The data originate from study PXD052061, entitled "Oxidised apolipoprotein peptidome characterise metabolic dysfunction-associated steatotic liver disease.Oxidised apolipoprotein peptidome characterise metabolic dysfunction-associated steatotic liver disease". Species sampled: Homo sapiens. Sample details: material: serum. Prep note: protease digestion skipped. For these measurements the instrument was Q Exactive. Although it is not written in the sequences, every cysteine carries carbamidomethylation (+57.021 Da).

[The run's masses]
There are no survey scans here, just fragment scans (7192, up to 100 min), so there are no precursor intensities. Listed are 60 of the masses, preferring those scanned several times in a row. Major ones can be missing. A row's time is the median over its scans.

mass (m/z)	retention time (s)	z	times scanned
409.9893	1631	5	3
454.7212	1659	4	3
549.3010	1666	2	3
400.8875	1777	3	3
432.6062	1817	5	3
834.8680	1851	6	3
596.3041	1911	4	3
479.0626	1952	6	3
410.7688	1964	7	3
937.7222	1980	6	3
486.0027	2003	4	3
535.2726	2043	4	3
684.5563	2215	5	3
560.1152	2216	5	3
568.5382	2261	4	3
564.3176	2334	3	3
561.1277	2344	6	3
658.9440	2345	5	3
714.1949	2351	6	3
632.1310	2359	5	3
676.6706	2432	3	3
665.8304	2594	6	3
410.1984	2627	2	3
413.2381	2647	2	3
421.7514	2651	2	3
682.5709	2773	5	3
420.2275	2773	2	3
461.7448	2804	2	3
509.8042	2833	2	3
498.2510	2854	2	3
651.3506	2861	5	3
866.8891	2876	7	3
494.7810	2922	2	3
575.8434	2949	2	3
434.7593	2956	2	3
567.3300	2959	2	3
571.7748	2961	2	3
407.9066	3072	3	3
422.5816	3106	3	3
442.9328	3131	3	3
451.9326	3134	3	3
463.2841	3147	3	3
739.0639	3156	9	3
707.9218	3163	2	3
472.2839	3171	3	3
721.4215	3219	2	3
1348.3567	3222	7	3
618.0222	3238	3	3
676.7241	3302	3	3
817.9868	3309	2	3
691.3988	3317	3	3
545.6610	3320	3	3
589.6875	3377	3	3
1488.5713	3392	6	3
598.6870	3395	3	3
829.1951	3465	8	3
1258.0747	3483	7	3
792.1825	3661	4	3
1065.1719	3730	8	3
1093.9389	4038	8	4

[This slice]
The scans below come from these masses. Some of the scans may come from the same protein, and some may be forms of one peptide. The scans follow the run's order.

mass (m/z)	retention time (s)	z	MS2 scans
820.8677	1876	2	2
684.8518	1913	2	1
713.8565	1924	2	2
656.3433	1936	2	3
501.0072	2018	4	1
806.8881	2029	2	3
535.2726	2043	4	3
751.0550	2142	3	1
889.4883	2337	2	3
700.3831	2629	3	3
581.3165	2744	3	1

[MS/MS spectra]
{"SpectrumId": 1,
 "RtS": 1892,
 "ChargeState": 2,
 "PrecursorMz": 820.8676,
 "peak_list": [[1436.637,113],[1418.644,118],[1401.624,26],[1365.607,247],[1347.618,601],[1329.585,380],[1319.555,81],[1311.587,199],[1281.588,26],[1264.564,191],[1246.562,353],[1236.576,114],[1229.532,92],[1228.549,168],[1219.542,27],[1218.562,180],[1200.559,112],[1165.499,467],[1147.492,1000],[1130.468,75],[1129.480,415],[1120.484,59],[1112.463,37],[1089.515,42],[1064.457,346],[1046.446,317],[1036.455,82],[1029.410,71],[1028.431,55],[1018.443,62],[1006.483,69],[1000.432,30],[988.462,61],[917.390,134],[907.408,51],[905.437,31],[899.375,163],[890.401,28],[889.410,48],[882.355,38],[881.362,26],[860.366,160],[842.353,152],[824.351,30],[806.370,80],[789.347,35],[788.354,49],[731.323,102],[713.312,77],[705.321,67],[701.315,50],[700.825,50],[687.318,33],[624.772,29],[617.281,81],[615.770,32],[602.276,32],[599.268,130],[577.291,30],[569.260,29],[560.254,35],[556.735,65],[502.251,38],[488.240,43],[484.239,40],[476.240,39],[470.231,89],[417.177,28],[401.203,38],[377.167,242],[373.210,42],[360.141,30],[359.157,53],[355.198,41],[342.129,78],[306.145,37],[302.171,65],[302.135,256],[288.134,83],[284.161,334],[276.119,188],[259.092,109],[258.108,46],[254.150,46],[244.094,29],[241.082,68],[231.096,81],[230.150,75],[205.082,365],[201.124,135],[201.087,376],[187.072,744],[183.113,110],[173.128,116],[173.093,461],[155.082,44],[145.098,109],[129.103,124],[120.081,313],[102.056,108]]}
Leading candidate: EETKENEGFTVTAEG
Posterior probability: 99%
Lower-ranked matches: none found
Protein: Complement C3 (C3, P01024)
Labelled peaks:
b10-H2O 1147.492
y2-H2O 187.072
b12-H2O 1347.618
b10 1165.499
internal TA 173.093
internal AE 201.087
y2 205.082
b11-H2O 1246.562
b9 1064.457
internal TVT-H2O 284.161
b9-H2O 1046.446
imm(F) 120.081
internal TAE 302.135
b12 1365.607
y4 377.167
b11 1264.564
y3 276.119
b8-H2O 899.375
b7 860.366
b7-H2O 842.353
internal TV 201.124
b8 917.390
b5-H2O 599.268
b13-H2O 1418.644
internal TV-CO 173.128
a11 1236.576
b13 1436.637
internal TV-H2O 183.113
internal TA-CO 145.098
b2 259.092
a1 102.056
b6 731.323
b4-H2O 470.231
internal GFT-H2O 288.134
a9 1036.455
a2 231.096
b5 617.281
b3-H2O 342.129
b6-H2O 713.312
internal TK 230.150
b2-H2O 241.082
internal TVT 302.171
y4-H2O 359.157
y3-H2O 258.108
internal TA-H2O 155.082
b4 488.240
internal TVTA 373.210
y5 476.240
internal VTAE 401.203
internal GFT 306.145
b3 360.141
y6 577.291
internal EN 244.094
y12 1281.588

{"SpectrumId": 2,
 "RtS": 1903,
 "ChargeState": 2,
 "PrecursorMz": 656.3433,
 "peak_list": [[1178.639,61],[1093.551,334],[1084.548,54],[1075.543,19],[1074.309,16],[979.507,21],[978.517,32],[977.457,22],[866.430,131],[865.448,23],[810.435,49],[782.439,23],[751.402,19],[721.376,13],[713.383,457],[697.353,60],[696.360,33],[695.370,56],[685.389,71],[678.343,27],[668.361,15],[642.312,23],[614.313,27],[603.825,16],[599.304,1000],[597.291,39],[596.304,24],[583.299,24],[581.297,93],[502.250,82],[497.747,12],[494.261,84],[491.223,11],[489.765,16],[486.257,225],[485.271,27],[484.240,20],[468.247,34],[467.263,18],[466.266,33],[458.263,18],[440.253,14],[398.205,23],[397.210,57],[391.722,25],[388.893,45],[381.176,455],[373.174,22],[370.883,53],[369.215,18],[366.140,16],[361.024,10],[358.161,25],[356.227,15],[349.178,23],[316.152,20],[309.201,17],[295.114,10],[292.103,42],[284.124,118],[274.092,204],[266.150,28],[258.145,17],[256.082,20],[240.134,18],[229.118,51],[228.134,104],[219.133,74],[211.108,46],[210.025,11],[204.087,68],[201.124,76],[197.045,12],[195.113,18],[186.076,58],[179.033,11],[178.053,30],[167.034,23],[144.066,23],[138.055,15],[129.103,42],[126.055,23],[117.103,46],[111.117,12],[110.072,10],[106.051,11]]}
Leading candidate: VQKEDIPPADLS
Posterior probability: 99%
Lower-ranked matches: none found
Protein: Complement C3 (C3, P01024)
Labelled peaks:
y6 599.304
b6 713.383
internal PPAD 381.176
b10 1093.551
internal KEDI 486.257
internal PAD 284.124
b2 228.134
y6-H2O 581.297
internal PPADL 494.261
y5 502.250
y2-H2O 201.124
y2 219.133
a6 685.389
b7-NH3^2 397.210
b6-H2O 695.370
y10 1084.548
internal DI 229.118
b7 810.435
b2-NH3 211.108
b4-NH3 468.247
b6-NH3 696.360
b9 978.517
internal PPA 266.150
b4 485.271
internal EDI 358.161
a7 782.439
internal KED 373.174
y3-H2O 316.152
y5-H2O 484.240
b10-H2O 1075.543
internal PP 195.113
internal KE-H2O 240.134
b4-H2O 467.263
internal KE 258.145
b11^2 603.825
b9^2 489.765
b3 356.227
y1 106.051

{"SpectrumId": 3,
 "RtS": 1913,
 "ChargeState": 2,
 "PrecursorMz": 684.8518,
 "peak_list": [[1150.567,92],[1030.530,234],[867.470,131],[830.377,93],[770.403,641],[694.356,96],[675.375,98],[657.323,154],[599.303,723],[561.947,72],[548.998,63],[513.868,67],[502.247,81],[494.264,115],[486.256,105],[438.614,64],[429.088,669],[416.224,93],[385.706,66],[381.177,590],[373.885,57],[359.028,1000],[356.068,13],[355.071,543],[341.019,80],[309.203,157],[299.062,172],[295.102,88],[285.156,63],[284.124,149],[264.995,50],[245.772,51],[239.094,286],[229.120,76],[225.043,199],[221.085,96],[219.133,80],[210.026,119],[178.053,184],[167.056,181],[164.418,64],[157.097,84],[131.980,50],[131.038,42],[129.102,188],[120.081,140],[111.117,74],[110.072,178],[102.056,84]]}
Relative to scan 2, this peptide measures about 57.02 Da heavier. Shared peaks include that scan's y2, y5 and y6. Moved by the same mass: scan 2's b2 to 285.156 (b3 here), b6 to 770.403 (b7 here), b10 to 1150.567 (b11 here).
Leading candidate: GVQKEDIPPADLS
Posterior probability: 99%
Lower-ranked matches: none found
Protein: Complement C3 (C3, P01024)
Labelled peaks:
y6 599.303
b7 770.403
internal PPAD 381.177
a2 129.102
b6 657.323
internal PAD 284.124
internal PPADL 494.264
internal KEDI 486.256
b11 1150.567
imm(E) 102.056
b2 157.097
y5 502.247
y2 219.133
b7^2 385.706
b3 285.156

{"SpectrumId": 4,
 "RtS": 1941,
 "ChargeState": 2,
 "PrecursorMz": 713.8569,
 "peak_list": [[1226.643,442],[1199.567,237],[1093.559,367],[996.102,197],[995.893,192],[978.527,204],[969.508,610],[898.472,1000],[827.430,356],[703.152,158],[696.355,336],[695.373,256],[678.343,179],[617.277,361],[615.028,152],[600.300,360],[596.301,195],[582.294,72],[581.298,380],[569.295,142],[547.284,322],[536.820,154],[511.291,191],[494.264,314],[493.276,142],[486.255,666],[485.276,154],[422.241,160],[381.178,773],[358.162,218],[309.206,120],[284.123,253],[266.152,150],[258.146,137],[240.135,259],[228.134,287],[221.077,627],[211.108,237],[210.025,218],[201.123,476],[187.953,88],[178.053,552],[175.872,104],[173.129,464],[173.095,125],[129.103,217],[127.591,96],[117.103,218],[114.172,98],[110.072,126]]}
Relative to scan 2, the neutral mass is about 115.03 Da heavier. Shared peaks include that scan's b2, b4, b9 and b10. Shifted by that mass, divided by the ion's charge: that scan's b9^2 to 547.284 (b10^2 here), y1 to 221.077 (y2 here), y5 to 617.277 (y6 here), y10 to 1199.567 (y11 here).
Leading candidate: VQKEDIPPADLSD
Posterior probability: 99%
Lower-ranked matches: none found
Protein: Complement C3 (C3, P01024)
Labelled peaks:
internal PPAD 381.178
internal KEDI 486.255
y2 221.077
internal PPADLS 581.298
b10 1093.559
y6 617.277
b5 600.300
y8 827.430
b6-NH3 696.355
b10^2 547.284
internal PPADL 494.264
b2 228.134
b6-H2O 695.373
internal PAD 284.123
y11 1199.567
b2-NH3 211.108
internal EDI 358.162
b9 978.527
b4 485.276
internal PPA 266.152
b5-H2O 582.294

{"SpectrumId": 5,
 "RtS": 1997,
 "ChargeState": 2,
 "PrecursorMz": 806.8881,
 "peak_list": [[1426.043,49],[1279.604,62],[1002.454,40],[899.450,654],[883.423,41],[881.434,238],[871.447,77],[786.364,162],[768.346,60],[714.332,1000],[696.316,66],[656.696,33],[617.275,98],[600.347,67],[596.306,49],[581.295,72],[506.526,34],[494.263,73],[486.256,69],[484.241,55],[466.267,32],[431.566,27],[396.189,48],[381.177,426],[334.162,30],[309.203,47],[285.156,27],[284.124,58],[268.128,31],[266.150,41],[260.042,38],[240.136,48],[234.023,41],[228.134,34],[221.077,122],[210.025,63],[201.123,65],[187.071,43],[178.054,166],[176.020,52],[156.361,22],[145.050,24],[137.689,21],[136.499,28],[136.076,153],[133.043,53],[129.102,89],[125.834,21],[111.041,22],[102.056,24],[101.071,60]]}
Compared with scan 4, the neutral mass is about 186.06 Da heavier. The peaks in common include that scan's y2 and y6. Shifted by that mass: that scan's b5 to 786.364 (b7 here), b10 to 1279.604 (b12 here).
Leading candidate: EGVQKEDIPPADLSD
Posterior probability: 90%
Lower-ranked matches: none found
Protein: Complement C3 (C3, P01024)
Labelled peaks:
y7 714.332
b8 899.450
internal PPAD 381.177
b8-H2O 881.434
b7 786.364
y2 221.077
y6 617.275
a8 871.447
internal PPADL 494.263
internal PPADLS 581.295
internal KEDI 486.256
y7-H2O 696.316
internal LS 201.123
b12 1279.604
imm(Q) 101.071
b7-H2O 768.346
internal PAD 284.124
internal PADLS 484.241
b4-H2O 396.189
b2 187.071
internal PPA 266.150
internal VQ 228.134
b3-H2O 268.128
y3 334.162
internal GVQ 285.156
a1 102.056

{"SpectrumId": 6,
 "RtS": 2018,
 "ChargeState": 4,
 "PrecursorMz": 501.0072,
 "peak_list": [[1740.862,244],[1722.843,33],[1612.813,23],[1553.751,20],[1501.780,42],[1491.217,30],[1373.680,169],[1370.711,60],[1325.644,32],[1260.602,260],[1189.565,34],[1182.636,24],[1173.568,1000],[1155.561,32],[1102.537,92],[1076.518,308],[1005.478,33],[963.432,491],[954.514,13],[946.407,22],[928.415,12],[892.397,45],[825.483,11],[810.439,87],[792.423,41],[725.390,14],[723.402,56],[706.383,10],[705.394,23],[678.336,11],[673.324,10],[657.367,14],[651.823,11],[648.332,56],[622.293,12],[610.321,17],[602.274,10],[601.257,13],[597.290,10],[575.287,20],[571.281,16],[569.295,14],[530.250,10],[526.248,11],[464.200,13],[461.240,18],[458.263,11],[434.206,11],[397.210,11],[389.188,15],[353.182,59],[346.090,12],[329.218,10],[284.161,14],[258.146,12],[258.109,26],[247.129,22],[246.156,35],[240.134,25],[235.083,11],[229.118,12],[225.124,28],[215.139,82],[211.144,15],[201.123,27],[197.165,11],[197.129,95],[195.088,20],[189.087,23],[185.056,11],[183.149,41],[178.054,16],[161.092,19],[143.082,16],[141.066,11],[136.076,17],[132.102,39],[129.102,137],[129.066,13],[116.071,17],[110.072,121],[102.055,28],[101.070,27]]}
Leading candidate: ELQEKLSPLGEEMRDRA
Posterior probability: 99%
Lower-ranked matches: none found
Protein: Apolipoprotein A-I (APOA1, P02647)
Labelled peaks:
y10 1173.568
y8 963.432
y9 1076.518
y11 1260.602
y15-H2O 1740.862
y12 1373.680
b7-H2O 810.439
a2 215.139
b3-H2O 353.182
b6-H2O 723.402
y13 1501.780
internal PL-CO 183.149
y2 246.156
y10-H2O 1155.561
b2-H2O 225.124
a1 102.055
imm(Q) 101.070
internal LS 201.123
internal QE 258.109
internal EK-H2O 240.134
y14-H2O 1612.813
y8-NH3 946.407
b5-H2O 610.321
y6^2 389.188
internal PL 211.144
internal EK 258.146
y11-NH3^2 622.293
y12-H2O^2 678.336
internal EKLS 458.263
internal PLGE 397.210
internal PLGEE 526.248
y9-NH3^2 530.250
internal KLS 329.218

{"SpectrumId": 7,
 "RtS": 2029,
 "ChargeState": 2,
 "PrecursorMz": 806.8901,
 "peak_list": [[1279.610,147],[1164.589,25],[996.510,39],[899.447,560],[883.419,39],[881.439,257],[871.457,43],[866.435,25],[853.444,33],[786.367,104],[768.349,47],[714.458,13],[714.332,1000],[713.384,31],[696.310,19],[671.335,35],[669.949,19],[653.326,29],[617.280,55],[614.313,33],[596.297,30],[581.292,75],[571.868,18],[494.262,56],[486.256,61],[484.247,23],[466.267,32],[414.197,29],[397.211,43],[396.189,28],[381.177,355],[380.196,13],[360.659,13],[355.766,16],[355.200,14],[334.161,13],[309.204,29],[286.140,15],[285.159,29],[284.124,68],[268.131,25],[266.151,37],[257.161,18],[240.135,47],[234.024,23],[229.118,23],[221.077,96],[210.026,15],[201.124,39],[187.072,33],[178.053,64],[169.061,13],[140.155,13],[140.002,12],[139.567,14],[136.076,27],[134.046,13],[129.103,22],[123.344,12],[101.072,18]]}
Same precursor as scan 5. Recurring here: that scan's b2, b7, b8, b12, y2, y3, y6 and y7.
Leading candidate: EGVQKEDIPPADLSD
Posterior probability: 99%
Lower-ranked matches: none found
Protein: Complement C3 (C3, P01024)
Labelled peaks:
y7 714.332
b8 899.447
internal PPAD 381.177
b8-H2O 881.439
b12 1279.610
b7 786.367
y2 221.077
internal PPADLS 581.292
internal PAD 284.124
internal KEDI 486.256
internal PPADL 494.262
y6 617.280
b7-H2O 768.349
internal PADL 397.211
a8 871.457
b9 996.510
internal LS 201.124
internal PPA 266.151
b6 671.335
b2 187.072
internal GVQ 285.159
b6-H2O 653.326
b4 414.197
b4-H2O 396.189
b11 1164.589
b3-H2O 268.131
internal DI 229.118
y7-H2O 696.310
imm(Q) 101.072
internal QK 257.161
b3 286.140
y3 334.161
y1 134.046
b2-H2O 169.061

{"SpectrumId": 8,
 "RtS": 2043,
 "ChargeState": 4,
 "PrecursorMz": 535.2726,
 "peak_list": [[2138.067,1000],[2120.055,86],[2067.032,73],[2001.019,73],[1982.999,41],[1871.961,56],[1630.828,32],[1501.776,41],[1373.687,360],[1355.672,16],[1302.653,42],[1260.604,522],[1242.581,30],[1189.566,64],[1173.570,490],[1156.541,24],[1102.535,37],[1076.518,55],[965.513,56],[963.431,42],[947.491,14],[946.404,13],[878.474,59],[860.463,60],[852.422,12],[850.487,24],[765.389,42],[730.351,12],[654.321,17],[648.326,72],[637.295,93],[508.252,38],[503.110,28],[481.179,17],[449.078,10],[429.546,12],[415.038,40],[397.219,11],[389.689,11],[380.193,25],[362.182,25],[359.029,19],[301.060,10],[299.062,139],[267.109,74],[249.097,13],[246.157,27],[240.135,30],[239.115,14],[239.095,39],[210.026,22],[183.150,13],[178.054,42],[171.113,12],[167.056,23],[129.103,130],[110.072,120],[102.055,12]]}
Compared with scan 6, this peptide measures about 137.06 Da heavier. Shared peaks include that scan's y2, y8, y9, y10, y11, y12 and y13.
Leading candidate: HELQEKLSPLGEEMRDRA
Posterior probability: 99%
Lower-ranked matches: none found
Protein: Apolipoprotein A-I (APOA1, P02647)
Labelled peaks:
parent 2138.067
y11 1260.604
y10 1173.570
y12 1373.687
imm(H) 110.072
b5 637.295
b2 267.109
y17 2001.019
y5 648.326
b7-H2O 860.463
b7 878.474
y16 1871.961
b8 965.513
y9 1076.518
b6 765.389
y8 963.431
y17-H2O 1982.999
y13 1501.776
b4 508.252
y14 1630.828
y11-H2O 1242.581
y2 246.157
b3-H2O 362.182
b3 380.193
y10-NH3 1156.541
y12-H2O 1355.672
a2 239.115
b8-H2O 947.491
b2-H2O 249.097
y8-NH3 946.404
internal LG 171.113
imm(E) 102.055

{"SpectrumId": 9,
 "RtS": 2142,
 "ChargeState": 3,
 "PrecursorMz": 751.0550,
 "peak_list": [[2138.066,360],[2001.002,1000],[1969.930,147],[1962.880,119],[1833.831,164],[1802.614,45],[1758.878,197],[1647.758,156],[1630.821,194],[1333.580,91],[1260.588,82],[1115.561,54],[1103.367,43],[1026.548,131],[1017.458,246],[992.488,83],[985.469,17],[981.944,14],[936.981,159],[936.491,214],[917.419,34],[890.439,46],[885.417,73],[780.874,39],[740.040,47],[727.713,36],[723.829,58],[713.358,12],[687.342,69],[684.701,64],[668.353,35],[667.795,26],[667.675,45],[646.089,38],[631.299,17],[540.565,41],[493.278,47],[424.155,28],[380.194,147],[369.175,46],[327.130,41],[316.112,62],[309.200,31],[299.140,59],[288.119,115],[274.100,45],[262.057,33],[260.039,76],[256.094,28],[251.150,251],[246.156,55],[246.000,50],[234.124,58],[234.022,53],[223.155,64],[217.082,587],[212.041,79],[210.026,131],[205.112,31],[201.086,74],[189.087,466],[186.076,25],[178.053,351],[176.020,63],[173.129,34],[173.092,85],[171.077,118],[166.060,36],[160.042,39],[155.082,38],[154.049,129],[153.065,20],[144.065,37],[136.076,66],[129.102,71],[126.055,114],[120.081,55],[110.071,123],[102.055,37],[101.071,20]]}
Compared with scan 8, this peptide measures about 113.08 Da heavier. The peaks in common include that scan's y2, y11, y14 and y17. Moved by the same mass: that scan's b2 to 380.194 (b3 here), b3 to 493.278 (b4 here).
Leading candidate: LHELQEKLSPLGEEMRDRA
Posterior probability: 90%
Lower-ranked matches: none found
Protein: Apolipoprotein A-I (APOA1, P02647)
Labelled peaks:
y17 2001.002
y18 2138.066
b2 251.150
y16^2 936.491
y15 1758.878
y14 1630.821
b16-H2O^2 936.981
b3 380.194
imm(H) 110.071
y17-NH3^2 992.488
y11 1260.588
y12^2 687.342
a2 223.155
internal GEE 316.112
y2 246.156
b4 493.278
y17^3 667.675
imm(E) 102.055
imm(Q) 101.071
y5-NH3 631.299
y18^3 713.358

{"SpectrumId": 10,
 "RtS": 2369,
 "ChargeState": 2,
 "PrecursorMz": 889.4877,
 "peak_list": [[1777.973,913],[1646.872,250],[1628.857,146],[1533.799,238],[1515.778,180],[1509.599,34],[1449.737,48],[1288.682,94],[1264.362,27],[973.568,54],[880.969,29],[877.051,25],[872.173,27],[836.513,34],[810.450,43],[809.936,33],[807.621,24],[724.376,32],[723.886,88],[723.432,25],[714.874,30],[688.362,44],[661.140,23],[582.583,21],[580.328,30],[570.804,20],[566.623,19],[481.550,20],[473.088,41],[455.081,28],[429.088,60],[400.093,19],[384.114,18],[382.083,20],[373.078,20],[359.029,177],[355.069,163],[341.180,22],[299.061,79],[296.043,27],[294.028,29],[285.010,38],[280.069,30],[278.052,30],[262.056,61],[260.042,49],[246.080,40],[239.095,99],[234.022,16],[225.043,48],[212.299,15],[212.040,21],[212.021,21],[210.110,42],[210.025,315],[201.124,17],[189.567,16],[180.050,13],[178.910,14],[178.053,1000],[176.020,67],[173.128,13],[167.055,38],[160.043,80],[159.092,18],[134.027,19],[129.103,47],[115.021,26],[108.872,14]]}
Leading candidate: SKITHRIHWESASLL
Posterior probability: 98%
Lower-ranked matches: none found
Protein: Complement C3 (C3, P01024)
Labelled peaks:
parent 1777.973
b14 1646.872
b13 1533.799
b13-H2O 1515.778
b14-H2O 1628.857
b10 1288.682
b12^2 723.886
b8 973.568
y12 1449.737
b11^2 688.362
b7 836.513
b9^2 580.328
b12-H2O^2 714.874
parent-NH3^2 880.969
b6 723.432
imm(W) 159.092

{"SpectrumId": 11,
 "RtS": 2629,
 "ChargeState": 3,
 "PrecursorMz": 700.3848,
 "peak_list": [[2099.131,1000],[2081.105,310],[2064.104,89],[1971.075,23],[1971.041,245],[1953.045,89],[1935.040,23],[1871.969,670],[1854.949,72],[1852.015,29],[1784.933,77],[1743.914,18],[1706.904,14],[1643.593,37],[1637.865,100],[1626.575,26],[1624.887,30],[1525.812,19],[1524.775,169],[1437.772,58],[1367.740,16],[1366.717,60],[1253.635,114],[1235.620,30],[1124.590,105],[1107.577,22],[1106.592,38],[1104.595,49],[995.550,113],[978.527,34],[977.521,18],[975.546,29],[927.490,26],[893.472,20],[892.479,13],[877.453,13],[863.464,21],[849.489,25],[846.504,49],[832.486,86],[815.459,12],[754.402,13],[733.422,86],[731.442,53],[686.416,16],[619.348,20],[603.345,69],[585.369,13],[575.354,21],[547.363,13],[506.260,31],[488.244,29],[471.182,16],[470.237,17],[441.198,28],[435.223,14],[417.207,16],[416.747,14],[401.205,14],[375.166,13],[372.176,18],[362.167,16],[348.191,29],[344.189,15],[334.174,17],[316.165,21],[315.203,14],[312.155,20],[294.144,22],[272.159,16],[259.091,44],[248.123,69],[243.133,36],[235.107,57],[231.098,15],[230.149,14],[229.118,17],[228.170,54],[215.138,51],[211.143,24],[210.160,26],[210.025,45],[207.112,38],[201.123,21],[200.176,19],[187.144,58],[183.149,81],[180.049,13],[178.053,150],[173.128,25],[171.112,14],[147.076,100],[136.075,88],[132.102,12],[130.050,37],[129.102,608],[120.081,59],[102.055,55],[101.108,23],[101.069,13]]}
Leading candidate: KVSFLSALEEYTKKLNTQ
Posterior probability: 99%
Lower-ranked matches: none found
Protein: Apolipoprotein A-I (APOA1, P02647)
Labelled peaks:
parent 2099.131
y16 1871.969
y17 1971.041
y13 1524.775
y10 1253.635
y8 995.550
y9 1124.590
y1 147.076
y14 1637.865
b17 1953.045
imm(Y) 136.075
b7 733.422
y7 832.486
y15 1784.933
y16-NH3 1854.949
y5 603.345
y2 248.123
y11 1366.717
imm(F) 120.081
internal SF 235.107
imm(E) 102.055
b2 228.170
y6 731.442
internal LE-CO 215.138
b10 1104.595
b8 846.504
internal EE 259.091
y9-H2O 1106.592
internal SF-CO 207.112
y1-NH3 130.050
internal LE 243.133
y8-NH3 978.527
y10-H2O 1235.620
b14 1624.887
internal SFL 348.191
b16 1852.015
b9 975.546
y16-H2O^2 927.490
b2-H2O 210.160
internal LS-CO 173.128
b2-NH3 211.143
b17-H2O 1935.040
a1 101.108
y9-NH3 1107.577
internal LS 201.123
internal VSF-H2O 316.165
b5 575.354
a2 200.176
internal LEE 372.176
internal VSF 334.174
y3 362.167
internal LSA 272.159
y2-NH3 231.098
y7^2 416.747
internal SALE 401.205
b3 315.203
internal SFLS 435.223
internal TK 230.149
imm(Q) 101.069
y7-NH3 815.459

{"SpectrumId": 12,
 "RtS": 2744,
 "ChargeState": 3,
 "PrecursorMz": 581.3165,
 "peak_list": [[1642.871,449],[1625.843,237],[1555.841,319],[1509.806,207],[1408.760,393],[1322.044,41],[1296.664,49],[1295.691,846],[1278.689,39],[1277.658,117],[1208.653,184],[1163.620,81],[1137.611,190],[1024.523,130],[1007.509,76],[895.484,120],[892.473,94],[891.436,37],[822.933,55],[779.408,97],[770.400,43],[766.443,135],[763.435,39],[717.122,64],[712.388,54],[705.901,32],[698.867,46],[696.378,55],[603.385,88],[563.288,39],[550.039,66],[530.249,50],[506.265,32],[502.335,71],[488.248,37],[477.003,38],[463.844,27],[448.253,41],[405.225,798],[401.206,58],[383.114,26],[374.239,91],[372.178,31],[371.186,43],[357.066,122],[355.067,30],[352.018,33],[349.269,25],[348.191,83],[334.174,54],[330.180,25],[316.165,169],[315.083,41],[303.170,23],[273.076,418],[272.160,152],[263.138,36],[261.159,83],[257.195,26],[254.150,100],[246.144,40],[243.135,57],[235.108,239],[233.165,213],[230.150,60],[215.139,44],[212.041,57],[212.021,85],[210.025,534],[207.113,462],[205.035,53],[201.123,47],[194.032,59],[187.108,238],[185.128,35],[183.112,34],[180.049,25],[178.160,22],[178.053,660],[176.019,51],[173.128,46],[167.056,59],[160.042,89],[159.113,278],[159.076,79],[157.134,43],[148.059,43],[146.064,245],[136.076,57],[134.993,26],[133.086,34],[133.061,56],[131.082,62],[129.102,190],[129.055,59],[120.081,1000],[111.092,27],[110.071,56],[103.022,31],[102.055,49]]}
Leading candidate: VSFLSALEEYTKKLN
Posterior probability: 99%
Lower-ranked matches: none found
Protein: Apolipoprotein A-I (APOA1, P02647)
Labelled peaks:
imm(F) 120.081
y11 1295.691
internal SF-CO 207.113
y14 1642.871
y12 1408.760
y13 1555.841
a2 159.113
internal SF 235.108
b2 187.108
y14-NH3 1625.843
internal FL-CO 233.165
y9 1137.611
y10 1208.653
b3-H2O 316.165
internal LSA 272.160
y6 766.443
y8 1024.523
y7 895.484
y11-H2O 1277.658
internal LSA-H2O 254.150
y3 374.239
y5 603.385
internal SFL 348.191
internal FL 261.159
internal SA 159.076
y8-NH3 1007.509
y4 502.335
internal SA-CO 131.082
internal TK 230.150
internal SALE 401.206
internal LE 243.135
imm(Y) 136.076
y1 133.061
y12-NH3^2 696.378
b3 334.174
imm(E) 102.055
internal LS 201.123
internal LS-CO 173.128
internal LE-CO 215.139
internal AL-CO 157.134
y7^2 448.253
y2 246.144
internal AL 185.128
internal LS-H2O 183.112
internal LEE 372.178
internal KK 257.195
internal SFL-H2O 330.180

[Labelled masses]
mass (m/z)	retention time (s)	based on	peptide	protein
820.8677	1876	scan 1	EETKENEGFTVTAEG	C3
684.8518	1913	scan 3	GVQKEDIPPADLS	C3
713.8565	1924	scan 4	VQKEDIPPADLSD	C3
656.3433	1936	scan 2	VQKEDIPPADLS	C3
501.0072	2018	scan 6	ELQEKLSPLGEEMRDRA	APOA1
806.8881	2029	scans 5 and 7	EGVQKEDIPPADLSD	C3
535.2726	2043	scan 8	HELQEKLSPLGEEMRDRA	APOA1
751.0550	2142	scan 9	LHELQEKLSPLGEEMRDRA	APOA1
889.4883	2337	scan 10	SKITHRIHWESASLL	C3
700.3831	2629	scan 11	KVSFLSALEEYTKKLNTQ	APOA1
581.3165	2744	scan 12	VSFLSALEEYTKKLN	APOA1

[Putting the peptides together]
- Scans 1, 2, 3, 4, 5, 7 and 10: 6 peptides of Complement C3 (C3, P01024). These scans cover residues 955-969, 1305-1319 and 1322-1336 of its 1663 residues.
- Scans 6, 8, 9, 11 and 12: 5 peptides of Apolipoprotein A-I (APOA1, P02647). These scans cover residues 158-176 and 250-267 of its 267 residues.